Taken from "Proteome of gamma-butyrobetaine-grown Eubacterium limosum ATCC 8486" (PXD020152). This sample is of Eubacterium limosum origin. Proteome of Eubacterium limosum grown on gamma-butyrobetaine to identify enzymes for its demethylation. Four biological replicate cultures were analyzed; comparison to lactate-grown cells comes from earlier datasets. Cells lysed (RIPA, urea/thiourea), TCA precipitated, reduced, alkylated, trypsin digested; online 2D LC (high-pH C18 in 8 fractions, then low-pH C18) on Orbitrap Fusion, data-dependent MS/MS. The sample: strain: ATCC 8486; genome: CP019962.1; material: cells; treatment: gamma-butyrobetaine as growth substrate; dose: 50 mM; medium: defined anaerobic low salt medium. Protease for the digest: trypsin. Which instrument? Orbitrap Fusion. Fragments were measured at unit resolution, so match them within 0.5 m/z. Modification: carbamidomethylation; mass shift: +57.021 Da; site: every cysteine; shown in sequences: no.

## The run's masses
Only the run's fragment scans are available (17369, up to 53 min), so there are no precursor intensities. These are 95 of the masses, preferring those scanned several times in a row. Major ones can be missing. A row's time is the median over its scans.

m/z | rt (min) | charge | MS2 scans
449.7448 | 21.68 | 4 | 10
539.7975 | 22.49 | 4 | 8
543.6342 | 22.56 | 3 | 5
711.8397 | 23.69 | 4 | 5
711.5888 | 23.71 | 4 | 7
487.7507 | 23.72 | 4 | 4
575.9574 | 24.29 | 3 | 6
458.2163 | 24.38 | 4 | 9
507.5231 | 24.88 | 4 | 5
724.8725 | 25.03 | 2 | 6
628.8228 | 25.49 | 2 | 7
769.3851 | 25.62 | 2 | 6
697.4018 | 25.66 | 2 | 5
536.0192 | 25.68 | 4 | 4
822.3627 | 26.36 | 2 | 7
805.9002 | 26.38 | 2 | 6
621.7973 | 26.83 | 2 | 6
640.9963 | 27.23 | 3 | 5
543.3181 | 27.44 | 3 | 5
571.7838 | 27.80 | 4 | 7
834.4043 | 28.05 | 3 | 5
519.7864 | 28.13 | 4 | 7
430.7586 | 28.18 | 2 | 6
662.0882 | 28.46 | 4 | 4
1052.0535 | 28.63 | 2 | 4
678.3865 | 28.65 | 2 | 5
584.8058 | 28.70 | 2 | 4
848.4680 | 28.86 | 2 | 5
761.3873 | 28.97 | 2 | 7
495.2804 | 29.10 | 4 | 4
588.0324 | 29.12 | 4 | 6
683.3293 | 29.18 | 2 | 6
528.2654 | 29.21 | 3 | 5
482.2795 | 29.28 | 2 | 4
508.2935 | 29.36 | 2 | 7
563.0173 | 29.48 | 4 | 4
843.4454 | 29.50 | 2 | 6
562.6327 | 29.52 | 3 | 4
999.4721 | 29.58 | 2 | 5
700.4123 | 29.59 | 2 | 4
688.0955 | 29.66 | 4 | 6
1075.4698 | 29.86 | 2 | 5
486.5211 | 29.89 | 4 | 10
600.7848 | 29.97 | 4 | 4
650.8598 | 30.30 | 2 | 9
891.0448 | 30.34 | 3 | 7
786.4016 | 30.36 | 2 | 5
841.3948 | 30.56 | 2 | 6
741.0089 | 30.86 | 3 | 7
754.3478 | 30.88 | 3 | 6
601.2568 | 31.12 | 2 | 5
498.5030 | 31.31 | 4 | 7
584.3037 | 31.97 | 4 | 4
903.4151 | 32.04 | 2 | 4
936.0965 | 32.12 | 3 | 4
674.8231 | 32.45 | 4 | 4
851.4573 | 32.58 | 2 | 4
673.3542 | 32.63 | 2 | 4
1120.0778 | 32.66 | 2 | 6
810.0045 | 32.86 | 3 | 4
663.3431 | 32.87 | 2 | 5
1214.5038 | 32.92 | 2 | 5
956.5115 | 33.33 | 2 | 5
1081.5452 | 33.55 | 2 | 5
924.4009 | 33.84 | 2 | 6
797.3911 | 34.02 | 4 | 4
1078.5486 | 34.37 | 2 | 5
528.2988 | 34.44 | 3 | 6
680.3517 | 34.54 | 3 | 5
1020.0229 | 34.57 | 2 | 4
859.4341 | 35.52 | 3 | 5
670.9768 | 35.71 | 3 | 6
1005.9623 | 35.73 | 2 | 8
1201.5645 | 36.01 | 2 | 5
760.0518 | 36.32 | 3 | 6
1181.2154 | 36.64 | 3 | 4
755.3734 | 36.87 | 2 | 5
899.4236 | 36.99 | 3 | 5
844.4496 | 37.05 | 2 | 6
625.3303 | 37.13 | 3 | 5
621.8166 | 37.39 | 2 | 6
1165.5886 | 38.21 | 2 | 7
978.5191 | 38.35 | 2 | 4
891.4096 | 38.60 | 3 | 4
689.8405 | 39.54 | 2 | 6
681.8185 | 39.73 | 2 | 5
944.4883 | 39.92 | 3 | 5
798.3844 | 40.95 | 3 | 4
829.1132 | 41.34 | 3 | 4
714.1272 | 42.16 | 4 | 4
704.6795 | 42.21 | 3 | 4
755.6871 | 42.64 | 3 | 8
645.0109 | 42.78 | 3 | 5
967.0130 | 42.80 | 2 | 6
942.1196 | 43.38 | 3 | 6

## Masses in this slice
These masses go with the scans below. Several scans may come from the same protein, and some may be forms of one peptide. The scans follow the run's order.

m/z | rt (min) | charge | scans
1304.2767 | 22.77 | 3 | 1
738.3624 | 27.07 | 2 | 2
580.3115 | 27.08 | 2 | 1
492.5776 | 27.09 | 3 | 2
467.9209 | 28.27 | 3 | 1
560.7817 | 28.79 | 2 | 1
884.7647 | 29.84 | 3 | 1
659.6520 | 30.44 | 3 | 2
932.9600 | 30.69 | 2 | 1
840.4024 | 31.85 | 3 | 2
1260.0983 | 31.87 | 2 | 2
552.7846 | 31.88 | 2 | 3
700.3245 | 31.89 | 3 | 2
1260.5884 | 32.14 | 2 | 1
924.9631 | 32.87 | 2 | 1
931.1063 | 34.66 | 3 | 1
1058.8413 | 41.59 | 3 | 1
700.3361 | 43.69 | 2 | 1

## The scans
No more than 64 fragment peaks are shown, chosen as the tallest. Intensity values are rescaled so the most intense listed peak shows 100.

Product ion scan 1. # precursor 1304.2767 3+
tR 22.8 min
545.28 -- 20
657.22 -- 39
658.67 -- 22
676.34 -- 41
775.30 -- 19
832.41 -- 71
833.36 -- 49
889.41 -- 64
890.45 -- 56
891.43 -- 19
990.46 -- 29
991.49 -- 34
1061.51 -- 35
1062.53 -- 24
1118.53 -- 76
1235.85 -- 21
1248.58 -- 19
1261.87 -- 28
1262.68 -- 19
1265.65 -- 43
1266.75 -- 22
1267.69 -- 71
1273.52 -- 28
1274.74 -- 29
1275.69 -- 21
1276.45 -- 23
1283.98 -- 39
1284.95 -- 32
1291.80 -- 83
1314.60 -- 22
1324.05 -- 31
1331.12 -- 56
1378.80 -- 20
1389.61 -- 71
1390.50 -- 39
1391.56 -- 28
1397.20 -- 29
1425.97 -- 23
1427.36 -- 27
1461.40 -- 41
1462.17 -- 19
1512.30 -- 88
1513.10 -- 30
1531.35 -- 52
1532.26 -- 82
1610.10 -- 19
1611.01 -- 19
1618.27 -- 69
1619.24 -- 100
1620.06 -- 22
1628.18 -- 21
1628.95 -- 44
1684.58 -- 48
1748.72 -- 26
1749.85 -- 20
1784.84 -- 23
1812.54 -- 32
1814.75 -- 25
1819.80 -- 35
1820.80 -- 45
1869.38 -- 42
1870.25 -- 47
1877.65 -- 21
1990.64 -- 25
What it could be:
#1 LDFPALPDEEFDPYYGDYSGAAVIFGATGGVMEAAVR - 90%
Fragment annotation:
545.28: y_5+
676.34: y_6+
775.30: y_7+
832.41: y_8+
889.41: y_9+
990.46: y_10+
1061.51: y_11+
1118.53: y_12+
1265.65: y_13+
1378.80: y_14+
1261.87: y_25++
1628.18: y_31++
1684.58: y_32++
657.22: b_6+
1389.61: b_12+
1324.05: b_24++
1397.20: b_25++
1425.97: b_26++
1461.40: b_27++
1618.27: b_31++
1748.72: b_33++
1819.80: b_35++
1248.58: y_13-NH3+
1314.60: b_24-H2O++
1531.35: b_29-H2O++
1784.84: a_15+
833.36: y_8+ isotope
1062.53: y_11+ isotope
1266.75: y_13+ isotope
1390.50: b_12+ isotope

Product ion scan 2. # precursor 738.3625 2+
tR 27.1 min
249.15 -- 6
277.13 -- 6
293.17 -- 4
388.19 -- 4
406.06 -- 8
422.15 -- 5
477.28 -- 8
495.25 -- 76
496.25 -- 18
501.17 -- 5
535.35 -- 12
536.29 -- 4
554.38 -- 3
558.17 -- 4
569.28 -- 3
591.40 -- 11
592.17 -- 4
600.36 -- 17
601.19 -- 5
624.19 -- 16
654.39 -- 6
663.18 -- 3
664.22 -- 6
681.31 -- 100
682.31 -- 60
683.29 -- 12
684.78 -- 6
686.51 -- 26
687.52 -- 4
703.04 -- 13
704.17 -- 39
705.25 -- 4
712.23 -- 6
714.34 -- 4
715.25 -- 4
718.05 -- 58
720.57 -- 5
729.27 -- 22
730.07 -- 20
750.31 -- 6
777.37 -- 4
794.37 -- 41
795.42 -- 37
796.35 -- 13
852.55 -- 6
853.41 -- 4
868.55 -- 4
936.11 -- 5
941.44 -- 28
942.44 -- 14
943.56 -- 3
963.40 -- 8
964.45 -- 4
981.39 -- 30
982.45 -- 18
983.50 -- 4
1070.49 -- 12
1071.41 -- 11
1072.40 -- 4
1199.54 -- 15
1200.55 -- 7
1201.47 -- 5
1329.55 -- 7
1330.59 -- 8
What it could be:
#1 IYEEFLGEPGGHK - 99%
Fragment annotation:
495.25: y_5+
624.19: y_6+
681.31: y_7+
794.37: y_8+
941.44: y_9+
1070.49: y_10+
1199.54: y_11+
600.36: y_11++
277.13: b_2+
406.06: b_3+
535.35: b_4+
981.39: b_8+
1329.55: b_12+
477.28: y_5-H2O+
591.40: y_11-H2O++
388.19: b_3-H2O+
963.40: b_8-H2O+
249.15: a_2+
654.39: a_5+
729.27: precursor-H2O++
496.25: y_5+ isotope
536.29: b_4+ isotope
942.44: y_9+ isotope
982.45: b_8+ isotope
1071.41: y_10+ isotope
1200.55: y_11+ isotope

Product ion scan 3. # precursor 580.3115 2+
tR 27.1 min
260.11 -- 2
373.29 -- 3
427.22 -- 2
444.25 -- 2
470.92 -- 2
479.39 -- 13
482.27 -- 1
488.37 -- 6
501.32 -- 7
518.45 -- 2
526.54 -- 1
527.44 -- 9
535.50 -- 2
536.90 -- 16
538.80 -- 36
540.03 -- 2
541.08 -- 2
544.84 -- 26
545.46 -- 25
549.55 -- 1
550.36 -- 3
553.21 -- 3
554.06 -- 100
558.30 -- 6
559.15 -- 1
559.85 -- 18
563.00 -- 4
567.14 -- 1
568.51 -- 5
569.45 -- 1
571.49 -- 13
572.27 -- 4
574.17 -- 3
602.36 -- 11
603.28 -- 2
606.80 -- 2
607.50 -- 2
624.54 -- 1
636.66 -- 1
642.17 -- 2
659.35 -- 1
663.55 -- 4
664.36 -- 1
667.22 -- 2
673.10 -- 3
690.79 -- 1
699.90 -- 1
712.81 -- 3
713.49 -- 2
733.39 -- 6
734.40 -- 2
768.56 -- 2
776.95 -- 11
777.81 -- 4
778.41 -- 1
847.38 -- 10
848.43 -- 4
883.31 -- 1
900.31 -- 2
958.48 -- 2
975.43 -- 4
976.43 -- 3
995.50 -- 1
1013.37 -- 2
What it could be:
#1 SPQNMTGALLK - 99%
Fragment annotation:
373.29: y_3+
501.32: y_5+
602.36: y_6+
733.39: y_7+
847.38: y_8+
975.43: y_9+
488.37: y_9++
536.90: y_10++
558.30: b_5+
900.31: b_9+
479.39: y_9-H2O++
571.49: precursor-H2O++
559.15: b_5+ isotope
603.28: y_6+ isotope
734.40: y_7+ isotope
848.43: y_8+ isotope
976.43: y_9+ isotope

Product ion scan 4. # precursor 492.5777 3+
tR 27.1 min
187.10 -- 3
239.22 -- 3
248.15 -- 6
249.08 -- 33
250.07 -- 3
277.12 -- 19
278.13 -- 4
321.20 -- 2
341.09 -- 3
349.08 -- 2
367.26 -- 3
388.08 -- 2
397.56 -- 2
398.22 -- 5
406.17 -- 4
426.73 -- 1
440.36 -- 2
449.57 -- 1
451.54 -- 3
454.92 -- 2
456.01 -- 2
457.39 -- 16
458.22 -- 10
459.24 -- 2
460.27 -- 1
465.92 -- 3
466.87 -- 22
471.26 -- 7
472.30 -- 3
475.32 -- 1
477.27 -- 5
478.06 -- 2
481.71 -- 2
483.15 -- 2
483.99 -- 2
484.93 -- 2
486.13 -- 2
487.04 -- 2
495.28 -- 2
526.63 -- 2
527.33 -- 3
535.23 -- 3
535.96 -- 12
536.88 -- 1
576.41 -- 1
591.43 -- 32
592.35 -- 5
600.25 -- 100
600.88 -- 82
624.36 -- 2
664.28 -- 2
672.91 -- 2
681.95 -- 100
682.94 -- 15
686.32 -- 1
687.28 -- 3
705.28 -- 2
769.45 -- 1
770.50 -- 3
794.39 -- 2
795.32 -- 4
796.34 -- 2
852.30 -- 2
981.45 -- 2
The same neutral mass as scan 2, in a different charge state and at about the same time. The peaks in common include scan 2's b_2+, b_3+, b_4+, b_8+, y_8+ and y_11++.
What it could be:
#1 IYEEFLGEPGGHK - 99%
Fragment annotation:
248.15: y_5++
794.39: y_8+
471.26: y_9++
535.96: y_10++
600.25: y_11++
681.95: y_12++
277.12: b_2+
406.17: b_3+
535.23: b_4+
795.32: b_6+
981.45: b_8+
477.27: y_5-H2O+
591.43: y_11-H2O++
249.08: a_2+
796.34: b_6+ isotope

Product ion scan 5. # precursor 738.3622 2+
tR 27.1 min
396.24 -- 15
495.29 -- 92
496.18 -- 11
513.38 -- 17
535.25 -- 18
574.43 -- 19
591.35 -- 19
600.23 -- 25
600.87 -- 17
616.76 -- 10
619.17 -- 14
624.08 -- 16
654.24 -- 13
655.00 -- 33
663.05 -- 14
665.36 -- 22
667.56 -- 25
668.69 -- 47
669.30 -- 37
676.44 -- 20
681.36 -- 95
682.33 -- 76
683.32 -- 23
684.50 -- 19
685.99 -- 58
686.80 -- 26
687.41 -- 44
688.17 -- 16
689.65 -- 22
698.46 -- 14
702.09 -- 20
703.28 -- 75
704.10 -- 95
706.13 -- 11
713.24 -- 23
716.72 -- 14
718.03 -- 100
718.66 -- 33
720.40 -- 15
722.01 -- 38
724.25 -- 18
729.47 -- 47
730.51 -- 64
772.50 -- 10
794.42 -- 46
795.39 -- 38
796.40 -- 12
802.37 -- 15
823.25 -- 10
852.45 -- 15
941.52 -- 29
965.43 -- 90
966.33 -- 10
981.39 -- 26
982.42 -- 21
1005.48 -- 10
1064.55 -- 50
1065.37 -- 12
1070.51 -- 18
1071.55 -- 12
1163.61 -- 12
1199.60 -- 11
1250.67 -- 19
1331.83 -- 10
Same precursor as scan 2 and at about the same time. Recurring here: scan 2's b_4+, b_8+, y_5+, y_7+, y_8+, y_9+, y_10+ and y_11+.
What it could be:
#1 IYEEFLGEPGGHK - 99%
Fragment annotation:
495.29: y_5+
681.36: y_7+
794.42: y_8+
941.52: y_9+
1070.51: y_10+
1199.60: y_11+
535.25: b_4+
852.45: b_7+
981.39: b_8+
654.24: a_5+
729.47: precursor-H2O++
496.18: y_5+ isotope
1071.55: y_10+ isotope

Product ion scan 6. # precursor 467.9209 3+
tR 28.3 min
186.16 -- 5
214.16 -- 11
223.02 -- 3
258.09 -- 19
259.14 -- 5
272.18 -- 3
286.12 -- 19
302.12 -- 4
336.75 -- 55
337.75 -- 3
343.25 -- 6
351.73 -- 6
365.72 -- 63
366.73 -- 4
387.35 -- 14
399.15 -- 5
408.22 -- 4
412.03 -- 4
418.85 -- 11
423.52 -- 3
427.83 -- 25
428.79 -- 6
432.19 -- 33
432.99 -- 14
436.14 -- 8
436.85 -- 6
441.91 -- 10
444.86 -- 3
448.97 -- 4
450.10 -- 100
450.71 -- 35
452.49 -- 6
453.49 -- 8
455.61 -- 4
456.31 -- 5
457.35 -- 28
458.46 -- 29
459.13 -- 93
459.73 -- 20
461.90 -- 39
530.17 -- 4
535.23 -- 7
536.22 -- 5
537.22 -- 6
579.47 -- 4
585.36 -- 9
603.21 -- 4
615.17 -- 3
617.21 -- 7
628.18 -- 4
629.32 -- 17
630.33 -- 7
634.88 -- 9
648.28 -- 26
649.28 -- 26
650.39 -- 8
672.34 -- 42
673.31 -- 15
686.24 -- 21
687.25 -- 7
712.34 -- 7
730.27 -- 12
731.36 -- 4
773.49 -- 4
What it could be:
#1 TAEVEVTPDLTVK - 99%
Fragment annotation:
672.34: y_6+
336.75: y_6++
773.49: y_7+
387.35: y_7++
436.85: y_8++
302.12: b_3+
530.17: b_5+
629.32: b_6+
730.27: b_7+
365.72: b_7++
427.83: y_8-H2O++
461.90: precursor-H2O+++
630.33: b_6+ isotope
673.31: y_6+ isotope
731.36: b_7+ isotope

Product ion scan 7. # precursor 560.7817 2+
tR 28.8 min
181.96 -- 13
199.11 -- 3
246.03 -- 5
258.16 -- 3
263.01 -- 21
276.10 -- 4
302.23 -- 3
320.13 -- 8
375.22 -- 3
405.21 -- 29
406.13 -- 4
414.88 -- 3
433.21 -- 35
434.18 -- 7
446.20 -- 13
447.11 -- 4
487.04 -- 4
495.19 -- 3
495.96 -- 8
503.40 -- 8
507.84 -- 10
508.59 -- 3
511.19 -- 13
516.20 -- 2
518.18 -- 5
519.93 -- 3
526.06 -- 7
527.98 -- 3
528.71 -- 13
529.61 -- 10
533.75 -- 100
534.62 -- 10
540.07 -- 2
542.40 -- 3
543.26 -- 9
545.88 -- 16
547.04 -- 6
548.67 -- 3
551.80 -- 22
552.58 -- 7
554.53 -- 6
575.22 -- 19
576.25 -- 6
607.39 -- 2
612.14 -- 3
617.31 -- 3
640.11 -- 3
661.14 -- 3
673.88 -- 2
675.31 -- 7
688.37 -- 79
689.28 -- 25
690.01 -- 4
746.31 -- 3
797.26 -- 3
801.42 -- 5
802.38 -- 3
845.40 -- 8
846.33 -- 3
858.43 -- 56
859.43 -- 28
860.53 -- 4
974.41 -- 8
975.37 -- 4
What it could be:
#1 DM[Oxidation]GILEAVEK - 99%
Fragment annotation:
276.10: y_2+
375.22: y_3+
446.20: y_4+
575.22: y_5+
688.37: y_6+
801.42: y_7+
858.43: y_8+
503.40: y_9++
263.01: b_2+
320.13: b_3+
433.21: b_4+
675.31: b_6+
746.31: b_7+
845.40: b_8+
974.41: b_9+
258.16: y_2-H2O+
405.21: a_4+
518.18: a_5+
551.80: precursor-H2O++
434.18: b_4+ isotope
447.11: y_4+ isotope
576.25: y_5+ isotope
689.28: y_6+ isotope
802.38: y_7+ isotope
846.33: b_8+ isotope
859.43: y_8+ isotope
975.37: b_9+ isotope

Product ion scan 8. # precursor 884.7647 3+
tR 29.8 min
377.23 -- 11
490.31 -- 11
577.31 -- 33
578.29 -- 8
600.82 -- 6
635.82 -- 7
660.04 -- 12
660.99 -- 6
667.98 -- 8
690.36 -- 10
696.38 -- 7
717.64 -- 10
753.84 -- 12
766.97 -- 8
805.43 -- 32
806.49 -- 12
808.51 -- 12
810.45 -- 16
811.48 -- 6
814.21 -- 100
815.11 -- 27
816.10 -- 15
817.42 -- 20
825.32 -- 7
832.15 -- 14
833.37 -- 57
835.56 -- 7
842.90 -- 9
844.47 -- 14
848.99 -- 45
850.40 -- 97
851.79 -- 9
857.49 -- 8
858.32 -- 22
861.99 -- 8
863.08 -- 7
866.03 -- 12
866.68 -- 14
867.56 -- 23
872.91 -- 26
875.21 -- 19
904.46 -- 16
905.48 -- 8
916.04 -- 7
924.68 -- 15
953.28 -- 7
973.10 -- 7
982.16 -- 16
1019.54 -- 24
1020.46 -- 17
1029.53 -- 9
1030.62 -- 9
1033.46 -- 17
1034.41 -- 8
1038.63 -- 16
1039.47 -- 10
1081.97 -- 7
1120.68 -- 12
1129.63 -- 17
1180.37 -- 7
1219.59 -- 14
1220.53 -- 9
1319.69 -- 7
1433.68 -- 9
What it could be:
#1 YEVQRDELSVDGNQDVDISITTR - 99%
Fragment annotation:
377.23: y_3+
490.31: y_4+
577.31: y_5+
690.36: y_6+
805.43: y_7+
904.46: y_8+
1019.54: y_9+
660.04: y_12++
1433.68: y_13+
717.64: y_13++
766.97: y_14++
810.45: y_15++
1033.46: b_8+
1219.59: b_10+
667.98: b_11++
696.38: b_12++
753.84: b_13++
817.42: b_14++
875.21: b_15++
924.68: b_16++
982.16: b_17++
1038.63: b_18++
1081.97: b_19++
808.51: b_14-H2O++
866.03: b_15-H2O++
973.10: b_17-H2O++
1029.53: b_18-H2O++
1129.63: b_20-H2O++ or y_10-H2O+
578.29: y_5+ isotope
806.49: y_7+ isotope
905.48: y_8+ isotope
1020.46: y_9+ isotope
1034.41: b_8+ isotope
1220.53: b_10+ isotope

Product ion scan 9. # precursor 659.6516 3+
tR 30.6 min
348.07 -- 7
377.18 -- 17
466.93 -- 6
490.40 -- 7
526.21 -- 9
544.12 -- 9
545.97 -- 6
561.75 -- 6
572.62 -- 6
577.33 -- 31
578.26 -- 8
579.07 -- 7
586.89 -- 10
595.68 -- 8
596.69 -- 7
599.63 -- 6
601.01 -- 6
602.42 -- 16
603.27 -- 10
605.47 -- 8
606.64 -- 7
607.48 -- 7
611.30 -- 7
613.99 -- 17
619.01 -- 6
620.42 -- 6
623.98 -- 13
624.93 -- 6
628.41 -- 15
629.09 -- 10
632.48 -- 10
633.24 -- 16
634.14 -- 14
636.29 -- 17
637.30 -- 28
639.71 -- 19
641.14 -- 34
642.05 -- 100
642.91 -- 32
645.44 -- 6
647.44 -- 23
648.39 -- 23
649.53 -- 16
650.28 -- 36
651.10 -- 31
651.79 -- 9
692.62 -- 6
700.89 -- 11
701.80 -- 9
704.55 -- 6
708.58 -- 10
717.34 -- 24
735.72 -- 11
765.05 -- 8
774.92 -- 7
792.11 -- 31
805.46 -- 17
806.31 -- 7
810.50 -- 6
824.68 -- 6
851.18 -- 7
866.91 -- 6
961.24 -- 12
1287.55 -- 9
Against scan 8, the neutral mass is about 675.34 Da lighter. The peaks in common include scan 8's y_3+, y_4+, y_5+, y_7+, y_13++ and y_15++. Moved by the same mass, divided by the ion's charge: that scan's b_10+ to 544.12 (b_5+ here), b_16++ to 586.89 (b_11++ here), b_18++ to 700.89 (b_13++ here).
What it could be:
#1 DELSVDGNQDVDISITTR - 90%
Fragment annotation:
377.18: y_3+
490.40: y_4+
577.33: y_5+
805.46: y_7+
717.34: y_13++
810.50: y_15++
866.91: y_16++
544.12: b_5+
586.89: b_11++
1287.55: b_12+
700.89: b_13++
708.58: y_13-H2O++
526.21: b_5-H2O+
641.14: b_6-H2O+
792.11: b_15-H2O++
578.26: y_5+ isotope
806.31: y_7+ isotope

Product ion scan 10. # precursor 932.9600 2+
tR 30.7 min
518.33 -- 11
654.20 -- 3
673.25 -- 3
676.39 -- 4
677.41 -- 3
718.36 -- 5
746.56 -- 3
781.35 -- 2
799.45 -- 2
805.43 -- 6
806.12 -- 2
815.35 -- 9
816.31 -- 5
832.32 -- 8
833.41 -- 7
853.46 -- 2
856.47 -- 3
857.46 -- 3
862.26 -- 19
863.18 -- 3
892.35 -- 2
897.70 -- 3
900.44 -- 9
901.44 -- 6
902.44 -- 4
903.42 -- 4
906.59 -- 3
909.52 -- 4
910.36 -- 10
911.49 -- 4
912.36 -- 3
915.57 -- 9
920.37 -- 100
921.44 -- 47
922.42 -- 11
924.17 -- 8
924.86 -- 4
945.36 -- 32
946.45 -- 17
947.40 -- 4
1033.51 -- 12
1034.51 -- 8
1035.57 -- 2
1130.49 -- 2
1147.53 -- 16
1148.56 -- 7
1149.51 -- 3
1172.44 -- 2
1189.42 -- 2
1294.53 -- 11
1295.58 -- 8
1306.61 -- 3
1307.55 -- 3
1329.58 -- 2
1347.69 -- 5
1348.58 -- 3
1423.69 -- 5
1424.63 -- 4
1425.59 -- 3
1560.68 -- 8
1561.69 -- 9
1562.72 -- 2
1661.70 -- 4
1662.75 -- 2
What it could be:
#1 AALGEEFNLPM[Oxidation]GTNVTGK - 99%
Fragment annotation:
518.33: y_5+
676.39: y_7+
920.37: y_9+
1033.51: y_10+
1147.53: y_11+
1294.53: y_12+
1423.69: y_13+
862.26: y_16++
718.36: b_7+
832.32: b_8+
945.36: b_9+
1189.42: b_11+
1347.69: b_13+
1560.68: b_15+
1661.70: b_16+
1130.49: y_11-NH3+
815.35: b_8-NH3+
1172.44: b_11-NH3+
1329.58: b_13-H2O+
924.17: precursor-H2O++
816.31: b_8-NH3+ isotope
921.44: y_9+ isotope
946.45: b_9+ isotope
1034.51: y_10+ isotope
1148.56: y_11+ isotope
1295.58: y_12+ isotope
1348.58: b_13+ isotope
1424.63: y_13+ isotope
1561.69: b_15+ isotope
1662.75: b_16+ isotope

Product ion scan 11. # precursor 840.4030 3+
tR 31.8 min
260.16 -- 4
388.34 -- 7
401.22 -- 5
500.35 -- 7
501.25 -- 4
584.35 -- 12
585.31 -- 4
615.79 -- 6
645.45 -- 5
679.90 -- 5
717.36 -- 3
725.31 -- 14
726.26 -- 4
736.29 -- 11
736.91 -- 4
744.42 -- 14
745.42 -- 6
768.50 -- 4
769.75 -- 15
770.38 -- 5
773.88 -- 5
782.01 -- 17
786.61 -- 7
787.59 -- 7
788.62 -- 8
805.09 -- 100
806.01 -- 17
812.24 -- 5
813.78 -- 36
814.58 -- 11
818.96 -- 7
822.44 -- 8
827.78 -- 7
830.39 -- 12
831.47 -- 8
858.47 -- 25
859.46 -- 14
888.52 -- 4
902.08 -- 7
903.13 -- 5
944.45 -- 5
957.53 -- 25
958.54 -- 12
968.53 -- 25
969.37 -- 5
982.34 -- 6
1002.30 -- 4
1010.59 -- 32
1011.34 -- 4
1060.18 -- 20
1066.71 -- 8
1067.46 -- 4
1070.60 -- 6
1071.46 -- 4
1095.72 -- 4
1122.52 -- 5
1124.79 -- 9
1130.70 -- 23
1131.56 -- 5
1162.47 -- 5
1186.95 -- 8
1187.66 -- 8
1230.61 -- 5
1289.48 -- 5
What it could be:
#1 SIAEVGCINCGQCIVNCPVGALK - 99%
Fragment annotation:
260.16: y_2+
388.34: y_4+
584.35: y_6+
744.42: y_7+
858.47: y_8+
957.53: y_9+
1070.60: y_10+
1230.61: y_11+
615.79: y_11++
679.90: y_12++
788.62: y_14++
902.08: y_16++
1010.59: y_18++
1060.18: y_19++
1124.79: y_20++
401.22: b_4+
500.35: b_5+
717.36: b_7+
830.39: b_8+
944.45: b_9+
1289.48: b_12+
645.45: b_12++
725.31: b_13++
782.01: b_14++
888.52: b_16++
968.53: b_17++
1066.71: b_19++
1130.70: b_21++
822.44: b_15-H2O++
585.31: y_6+ isotope
745.42: y_7+ isotope
859.46: y_8+ isotope
958.54: y_9+ isotope
1071.46: y_10+ isotope

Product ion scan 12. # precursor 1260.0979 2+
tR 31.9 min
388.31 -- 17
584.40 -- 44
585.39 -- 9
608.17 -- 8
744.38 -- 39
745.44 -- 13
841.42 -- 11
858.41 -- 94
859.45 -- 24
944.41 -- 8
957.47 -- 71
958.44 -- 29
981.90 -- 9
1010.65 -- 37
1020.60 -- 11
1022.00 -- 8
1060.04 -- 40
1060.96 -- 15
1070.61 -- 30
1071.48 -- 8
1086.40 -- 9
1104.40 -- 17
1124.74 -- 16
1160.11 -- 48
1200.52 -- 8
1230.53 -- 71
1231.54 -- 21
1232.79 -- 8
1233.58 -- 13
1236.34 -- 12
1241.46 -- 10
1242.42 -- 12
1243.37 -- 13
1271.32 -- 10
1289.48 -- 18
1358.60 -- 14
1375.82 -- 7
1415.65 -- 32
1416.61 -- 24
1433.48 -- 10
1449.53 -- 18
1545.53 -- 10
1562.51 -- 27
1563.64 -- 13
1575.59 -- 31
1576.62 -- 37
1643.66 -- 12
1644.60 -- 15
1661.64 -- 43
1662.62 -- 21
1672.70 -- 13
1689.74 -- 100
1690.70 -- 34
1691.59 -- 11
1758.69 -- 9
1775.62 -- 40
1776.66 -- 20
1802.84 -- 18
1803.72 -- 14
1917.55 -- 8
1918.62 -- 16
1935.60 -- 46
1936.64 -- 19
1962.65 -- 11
Same neutral mass as scan 11, at another charge and at about the same time. Shared peaks include that scan's y_7+, y_8+, y_9+, y_10+, y_11+, y_18++, y_19++ and y_20++.
What it could be:
#1 SIAEVGCINCGQCIVNCPVGALK - 99%
Fragment annotation:
388.31: y_4+
584.40: y_6+
744.38: y_7+
858.41: y_8+
957.47: y_9+
1070.61: y_10+
1230.53: y_11+
1358.60: y_12+
1415.65: y_13+
1575.59: y_14+
1689.74: y_15+
1802.84: y_16+
981.90: y_17++
1010.65: y_18++
1060.04: y_19++
1124.74: y_20++
1160.11: y_21++
944.41: b_9+
1104.40: b_10+
1289.48: b_12+
1449.53: b_13+
1562.51: b_14+
1661.64: b_15+
1775.62: b_16+
841.42: y_8-NH3+
1672.70: y_15-NH3+
1086.40: b_10-H2O+
1545.53: b_14-NH3+
1643.66: b_15-H2O+
1644.60: b_15-NH3+
1758.69: b_16-NH3+
1917.55: b_17-H2O+
585.39: y_6+ isotope
745.44: y_7+ isotope
859.45: y_8+ isotope
958.44: y_9+ isotope
1071.48: y_10+ isotope
1231.54: y_11+ isotope
1416.61: y_13+ isotope
1563.64: b_14+ isotope
1576.62: y_14+ isotope
1662.62: b_15+ isotope
1690.70: y_15+ isotope
1776.66: b_16+ isotope
1803.72: y_16+ isotope

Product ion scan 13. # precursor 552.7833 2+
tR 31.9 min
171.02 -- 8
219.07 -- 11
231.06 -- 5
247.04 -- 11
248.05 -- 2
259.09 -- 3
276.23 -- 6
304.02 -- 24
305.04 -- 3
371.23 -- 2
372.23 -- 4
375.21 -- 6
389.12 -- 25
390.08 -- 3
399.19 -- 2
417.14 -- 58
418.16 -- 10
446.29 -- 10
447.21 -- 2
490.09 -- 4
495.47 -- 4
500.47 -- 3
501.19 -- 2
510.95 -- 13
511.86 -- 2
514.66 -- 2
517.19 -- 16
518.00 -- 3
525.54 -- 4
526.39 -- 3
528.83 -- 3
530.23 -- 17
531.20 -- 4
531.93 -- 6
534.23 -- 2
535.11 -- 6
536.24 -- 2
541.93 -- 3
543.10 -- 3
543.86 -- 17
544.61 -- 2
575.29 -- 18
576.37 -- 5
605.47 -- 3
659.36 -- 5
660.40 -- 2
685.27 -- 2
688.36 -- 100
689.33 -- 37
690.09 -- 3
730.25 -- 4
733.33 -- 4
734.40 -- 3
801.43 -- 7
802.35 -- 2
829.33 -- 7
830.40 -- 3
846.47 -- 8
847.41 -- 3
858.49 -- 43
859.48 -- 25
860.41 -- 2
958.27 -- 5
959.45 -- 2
Against scan 7, this peptide measures about 16.00 Da lighter. Shared peaks include that scan's y_3+, y_4+, y_5+, y_6+ and y_8+. Moved by the same mass: scan 7's b_2+ to 247.04, b_3+ to 304.02, b_4+ to 417.14, b_6+ to 659.36, b_7+ to 730.25.
What it could be:
#1 DMGILEAVEK - 99%
Fragment annotation:
375.21: y_3+
446.29: y_4+
575.29: y_5+
688.36: y_6+
858.49: y_8+
247.04: b_2+
304.02: b_3+
417.14: b_4+
530.23: b_5+
659.36: b_6+
730.25: b_7+
829.33: b_8+
259.09: y_2-NH3+
399.19: b_4-H2O+
219.07: a_2+
389.12: a_4+
543.86: precursor-H2O++
418.16: b_4+ isotope
447.21: y_4+ isotope
531.20: b_5+ isotope
576.37: y_5+ isotope
660.40: b_6+ isotope
689.33: y_6+ isotope
830.40: b_8+ isotope
859.48: y_8+ isotope

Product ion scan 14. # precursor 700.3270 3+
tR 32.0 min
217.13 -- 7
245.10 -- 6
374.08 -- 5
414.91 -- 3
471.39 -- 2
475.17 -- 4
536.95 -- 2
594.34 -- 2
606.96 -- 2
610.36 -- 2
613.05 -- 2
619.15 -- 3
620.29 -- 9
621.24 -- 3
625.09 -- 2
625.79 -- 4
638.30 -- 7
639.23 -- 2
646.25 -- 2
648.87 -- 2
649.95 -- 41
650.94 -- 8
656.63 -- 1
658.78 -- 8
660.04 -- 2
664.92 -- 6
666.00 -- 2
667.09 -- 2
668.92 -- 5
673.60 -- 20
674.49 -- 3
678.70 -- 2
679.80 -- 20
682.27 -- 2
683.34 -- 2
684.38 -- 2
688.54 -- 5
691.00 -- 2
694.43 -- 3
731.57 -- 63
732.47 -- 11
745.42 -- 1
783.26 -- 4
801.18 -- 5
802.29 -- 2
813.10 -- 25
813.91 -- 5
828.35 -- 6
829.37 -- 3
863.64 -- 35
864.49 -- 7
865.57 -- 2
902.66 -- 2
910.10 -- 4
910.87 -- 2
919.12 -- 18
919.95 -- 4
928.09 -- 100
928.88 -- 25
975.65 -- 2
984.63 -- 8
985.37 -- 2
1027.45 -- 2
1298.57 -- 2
What it could be:
#1 MIETYYPEMIPHLSSCK - 99%
Fragment annotation:
828.35: y_7+
414.91: y_7++
1298.57: y_11+
649.95: y_11++
731.57: y_12++
813.10: y_13++
863.64: y_14++
928.09: y_15++
619.15: y_15+++
984.63: y_16++
245.10: b_2+
374.08: b_3+
475.17: b_4+
638.30: b_5+
1027.45: b_8+
919.12: y_15-H2O++
620.29: b_5-H2O+
783.26: b_6-H2O+
217.13: a_2+
694.43: precursor-H2O+++
621.24: b_5-H2O+ isotope
639.23: b_5+ isotope
829.37: y_7+ isotope

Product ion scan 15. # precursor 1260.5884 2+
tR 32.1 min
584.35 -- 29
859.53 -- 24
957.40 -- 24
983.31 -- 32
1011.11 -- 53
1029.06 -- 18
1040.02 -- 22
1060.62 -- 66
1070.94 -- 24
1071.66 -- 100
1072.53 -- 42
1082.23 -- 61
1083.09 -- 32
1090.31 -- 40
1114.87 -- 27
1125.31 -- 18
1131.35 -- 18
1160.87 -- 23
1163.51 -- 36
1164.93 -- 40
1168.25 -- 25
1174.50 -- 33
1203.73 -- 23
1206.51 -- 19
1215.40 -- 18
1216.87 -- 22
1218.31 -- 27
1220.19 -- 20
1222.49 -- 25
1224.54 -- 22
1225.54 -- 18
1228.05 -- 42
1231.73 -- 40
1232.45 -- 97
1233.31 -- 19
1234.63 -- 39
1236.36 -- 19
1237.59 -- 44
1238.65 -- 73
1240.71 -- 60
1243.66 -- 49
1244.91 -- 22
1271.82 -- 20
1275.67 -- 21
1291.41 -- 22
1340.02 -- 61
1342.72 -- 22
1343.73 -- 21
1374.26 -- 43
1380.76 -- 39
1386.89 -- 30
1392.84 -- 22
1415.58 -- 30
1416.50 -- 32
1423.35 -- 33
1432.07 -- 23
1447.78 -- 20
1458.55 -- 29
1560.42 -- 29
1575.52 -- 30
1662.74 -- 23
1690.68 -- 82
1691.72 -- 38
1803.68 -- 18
What it could be:
#1 SIAEVGCINCGQCIVN[Deamidated]CPVGALK - 80%
#2 none of these - 20%
Fragment annotation:
584.35: y_6+
859.53: y_8+
1071.66: y_10+
1231.73: y_11+
1416.50: y_13+
1690.68: y_15+
1803.68: y_16+
1011.11: y_18++
1060.62: y_19++
1125.31: y_20++
1160.87: y_21++
1342.72: y_12-NH3+
1072.53: y_10+ isotope
1343.73: y_12-NH3+ isotope
1691.72: y_15+ isotope

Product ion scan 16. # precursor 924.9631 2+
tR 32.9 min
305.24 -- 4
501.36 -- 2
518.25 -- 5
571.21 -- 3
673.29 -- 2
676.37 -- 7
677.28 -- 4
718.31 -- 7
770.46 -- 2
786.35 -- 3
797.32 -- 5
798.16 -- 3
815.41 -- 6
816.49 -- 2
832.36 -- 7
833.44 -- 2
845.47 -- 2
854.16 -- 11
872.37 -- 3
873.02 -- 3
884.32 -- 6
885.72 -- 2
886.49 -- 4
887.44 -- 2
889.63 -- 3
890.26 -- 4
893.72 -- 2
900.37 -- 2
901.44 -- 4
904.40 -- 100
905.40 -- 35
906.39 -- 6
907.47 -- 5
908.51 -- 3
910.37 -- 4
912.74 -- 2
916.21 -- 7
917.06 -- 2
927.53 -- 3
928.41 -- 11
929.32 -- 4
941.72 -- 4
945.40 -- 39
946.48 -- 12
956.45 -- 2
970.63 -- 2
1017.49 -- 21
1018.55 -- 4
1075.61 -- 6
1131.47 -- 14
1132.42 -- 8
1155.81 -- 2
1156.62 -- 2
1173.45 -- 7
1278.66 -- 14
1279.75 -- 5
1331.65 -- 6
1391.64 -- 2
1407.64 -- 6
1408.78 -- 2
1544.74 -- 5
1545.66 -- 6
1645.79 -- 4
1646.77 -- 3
Relative to scan 10, the neutral mass is about 15.99 Da lighter. Shared peaks include scan 10's b_7+, b_8+, b_9+, y_5+ and y_7+. Shifted by that mass: that scan's b_11+ to 1173.45, b_13+ to 1331.65, b_15+ to 1544.74, b_16+ to 1645.79, y_9+ to 904.40.
What it could be:
#1 AALGEEFNLPMGTNVTGK - 99%
Fragment annotation:
305.24: y_3+
518.25: y_5+
676.37: y_7+
904.40: y_9+
1017.49: y_10+
1131.47: y_11+
1278.66: y_12+
1407.64: y_13+
797.32: y_15++
854.16: y_16++
889.63: y_17++
571.21: b_6+
718.31: b_7+
832.36: b_8+
945.40: b_9+
1173.45: b_11+
1331.65: b_13+
1544.74: b_15+
1645.79: b_16+
886.49: y_9-H2O+
815.41: b_8-NH3+
927.53: b_9-H2O+
928.41: b_9-NH3+
677.28: y_7+ isotope
816.49: b_8-NH3+ isotope
833.44: b_8+ isotope
905.40: y_9+ isotope
929.32: b_9-NH3+ isotope
946.48: b_9+ isotope
1018.55: y_10+ isotope
1132.42: y_11+ isotope
1279.75: y_12+ isotope
1408.78: y_13+ isotope
1646.77: b_16+ isotope

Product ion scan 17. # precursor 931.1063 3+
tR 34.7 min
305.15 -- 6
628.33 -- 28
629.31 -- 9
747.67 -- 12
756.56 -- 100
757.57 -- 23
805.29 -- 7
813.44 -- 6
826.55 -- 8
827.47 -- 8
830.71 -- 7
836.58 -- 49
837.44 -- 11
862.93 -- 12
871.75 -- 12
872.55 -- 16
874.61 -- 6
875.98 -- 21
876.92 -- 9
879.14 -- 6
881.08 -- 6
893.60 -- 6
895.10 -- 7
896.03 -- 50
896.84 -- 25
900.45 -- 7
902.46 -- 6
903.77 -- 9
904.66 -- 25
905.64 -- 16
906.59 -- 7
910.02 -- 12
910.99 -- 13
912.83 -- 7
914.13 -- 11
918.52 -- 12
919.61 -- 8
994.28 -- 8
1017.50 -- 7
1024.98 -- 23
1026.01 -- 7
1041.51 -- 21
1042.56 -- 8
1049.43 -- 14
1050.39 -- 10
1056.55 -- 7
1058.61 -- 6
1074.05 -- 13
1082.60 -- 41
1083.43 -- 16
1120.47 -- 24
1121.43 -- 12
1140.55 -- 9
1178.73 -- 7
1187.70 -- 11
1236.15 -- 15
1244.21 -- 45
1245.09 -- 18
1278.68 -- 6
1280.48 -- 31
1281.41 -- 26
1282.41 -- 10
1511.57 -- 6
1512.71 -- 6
What it could be:
#1 DYHFIELMACPGGCVNGGGQPIISAK - 99%
Fragment annotation:
305.15: y_3+
628.33: y_6+
813.44: y_8+
1041.51: y_11+
1140.55: y_12+
1511.57: y_16+
836.58: y_17++
871.75: y_18++
994.28: y_20++
1058.61: y_21++
805.29: b_6+
918.52: b_7+
1049.43: b_8+
1120.47: b_9+
1280.48: b_10+
826.55: b_14++
875.98: b_15++
1082.60: b_20++
1187.70: b_22++
1244.21: b_23++
862.93: y_18-H2O++
900.45: b_7-H2O+
1278.68: b_24-H2O++
756.56: y_16++ or y_7+
629.31: y_6+ isotope
919.61: b_7+ isotope
1042.56: y_11+ isotope
1050.39: b_8+ isotope
1121.43: b_9+ isotope
1281.41: b_10+ isotope
1512.71: y_16+ isotope

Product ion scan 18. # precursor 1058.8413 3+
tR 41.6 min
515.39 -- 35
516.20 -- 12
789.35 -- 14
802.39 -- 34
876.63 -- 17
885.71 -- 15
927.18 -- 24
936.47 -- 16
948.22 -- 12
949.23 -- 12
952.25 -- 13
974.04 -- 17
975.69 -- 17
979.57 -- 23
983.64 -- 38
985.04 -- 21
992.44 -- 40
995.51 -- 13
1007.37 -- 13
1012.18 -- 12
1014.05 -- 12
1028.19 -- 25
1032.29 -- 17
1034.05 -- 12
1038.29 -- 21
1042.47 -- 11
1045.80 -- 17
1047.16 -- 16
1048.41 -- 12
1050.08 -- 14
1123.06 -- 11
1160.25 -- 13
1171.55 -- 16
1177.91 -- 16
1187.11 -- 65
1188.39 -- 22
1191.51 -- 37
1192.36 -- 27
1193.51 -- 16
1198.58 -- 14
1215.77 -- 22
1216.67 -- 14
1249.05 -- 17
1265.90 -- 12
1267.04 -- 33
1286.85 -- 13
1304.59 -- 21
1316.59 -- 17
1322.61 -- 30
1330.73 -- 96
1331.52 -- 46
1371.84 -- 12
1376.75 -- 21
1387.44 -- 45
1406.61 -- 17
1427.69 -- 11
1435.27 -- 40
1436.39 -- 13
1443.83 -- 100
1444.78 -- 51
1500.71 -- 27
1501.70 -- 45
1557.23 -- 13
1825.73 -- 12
What it could be:
#1 RLNFDGVFDTDFGADVTIMEEGTELINR - 99%
Fragment annotation:
515.39: y_4+
1191.51: y_10+
1304.59: y_11+
948.22: y_17++
1322.61: y_24++
1427.69: b_12+
885.71: b_16++
992.44: b_18++
1215.77: b_22++
1265.90: b_23++
1330.73: b_24++
1387.44: b_25++
1443.83: b_26++
1042.47: y_9-H2O+
983.64: b_18-H2O++
802.39: y_7+ or b_7+
1187.11: y_21++ or b_21++
1500.71: b_27++ or y_27-H2O++
516.20: y_4+ isotope
1192.36: y_10+ isotope

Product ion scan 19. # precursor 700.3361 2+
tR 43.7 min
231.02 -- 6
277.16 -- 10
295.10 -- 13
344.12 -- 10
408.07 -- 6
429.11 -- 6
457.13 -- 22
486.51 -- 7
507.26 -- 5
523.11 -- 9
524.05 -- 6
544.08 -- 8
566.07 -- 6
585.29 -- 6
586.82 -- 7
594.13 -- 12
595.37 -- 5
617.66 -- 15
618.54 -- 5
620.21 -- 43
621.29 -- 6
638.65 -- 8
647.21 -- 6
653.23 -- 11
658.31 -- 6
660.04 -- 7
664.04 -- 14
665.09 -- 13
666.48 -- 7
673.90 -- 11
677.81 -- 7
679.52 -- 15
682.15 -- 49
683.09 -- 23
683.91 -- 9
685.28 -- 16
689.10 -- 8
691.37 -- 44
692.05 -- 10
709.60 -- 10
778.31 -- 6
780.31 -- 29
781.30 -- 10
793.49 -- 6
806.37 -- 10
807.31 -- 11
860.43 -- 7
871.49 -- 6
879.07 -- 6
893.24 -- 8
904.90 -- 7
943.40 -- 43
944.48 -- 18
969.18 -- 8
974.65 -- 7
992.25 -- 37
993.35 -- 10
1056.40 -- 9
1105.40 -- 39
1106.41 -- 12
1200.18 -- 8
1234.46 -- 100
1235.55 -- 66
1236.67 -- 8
What it could be: no peptide assigned

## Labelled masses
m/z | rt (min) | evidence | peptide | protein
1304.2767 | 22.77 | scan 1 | LDFPALPDEEFDPYYGDYSGAAVIFGATGGVMEAAVR | Ferredoxin (A0AAC9QUW4)
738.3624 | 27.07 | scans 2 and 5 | IYEEFLGEPGGHK | Ferredoxin (A0AAC9QUW4)
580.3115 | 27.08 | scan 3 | SPQNMTGALLK | Ferredoxin (A0AAC9QUW4)
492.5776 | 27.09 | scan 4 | IYEEFLGEPGGHK | Ferredoxin (A0AAC9QUW4)
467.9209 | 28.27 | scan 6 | TAEVEVTPDLTVK | Ferredoxin (A0AAC9QUW4)
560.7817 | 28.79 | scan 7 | DM[Oxidation]GILEAVEK | DUF1858 domain-containing protein (A0AAC9QW54)
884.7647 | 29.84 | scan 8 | YEVQRDELSVDGNQDVDISITTR | Ferredoxin (A0AAC9QUW4)
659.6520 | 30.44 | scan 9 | DELSVDGNQDVDISITTR | Ferredoxin (A0AAC9QUW4)
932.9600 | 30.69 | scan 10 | AALGEEFNLPM[Oxidation]GTNVTGK | Ferredoxin (A0AAC9QUW4)
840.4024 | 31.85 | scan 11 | SIAEVGCINCGQCIVNCPVGALK | Ferredoxin (A0AAC9QUW4)
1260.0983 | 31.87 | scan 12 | SIAEVGCINCGQCIVNCPVGALK | Ferredoxin (A0AAC9QUW4)
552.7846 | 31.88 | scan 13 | DMGILEAVEK | DUF1858 domain-containing protein (A0AAC9QW54)
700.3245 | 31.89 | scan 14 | MIETYYPEMIPHLSSCK | Ferredoxin (A0AAC9QUW4)
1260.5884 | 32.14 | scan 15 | SIAEVGCINCGQCIVN[Deamidated]CPVGALK (uncertain) | Ferredoxin (A0AAC9QUW4), if the peptide is right
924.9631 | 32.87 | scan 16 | AALGEEFNLPMGTNVTGK | Ferredoxin (A0AAC9QUW4)
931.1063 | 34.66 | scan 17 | DYHFIELMACPGGCVNGGGQPIISAK | Ferredoxin (A0AAC9QUW4)
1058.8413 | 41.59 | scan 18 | RLNFDGVFDTDFGADVTIMEEGTELINR | Ferredoxin (A0AAC9QUW4)
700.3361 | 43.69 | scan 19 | unknown | -

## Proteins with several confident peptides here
- Scans 1, 2, 3, 4, 5, 6, 8, 9, 10, 11, 12, 14, 16, 17 and 18: 11 peptides of Ferredoxin (B2M23_11935, A0AAC9QUW4). These scans cover residues 187-209, 238-255, 262-289, 309-336, 363-385, 396-432, 459-471, 495-520 and 556-568 of its 583 residues. Scan 15 may belong here too.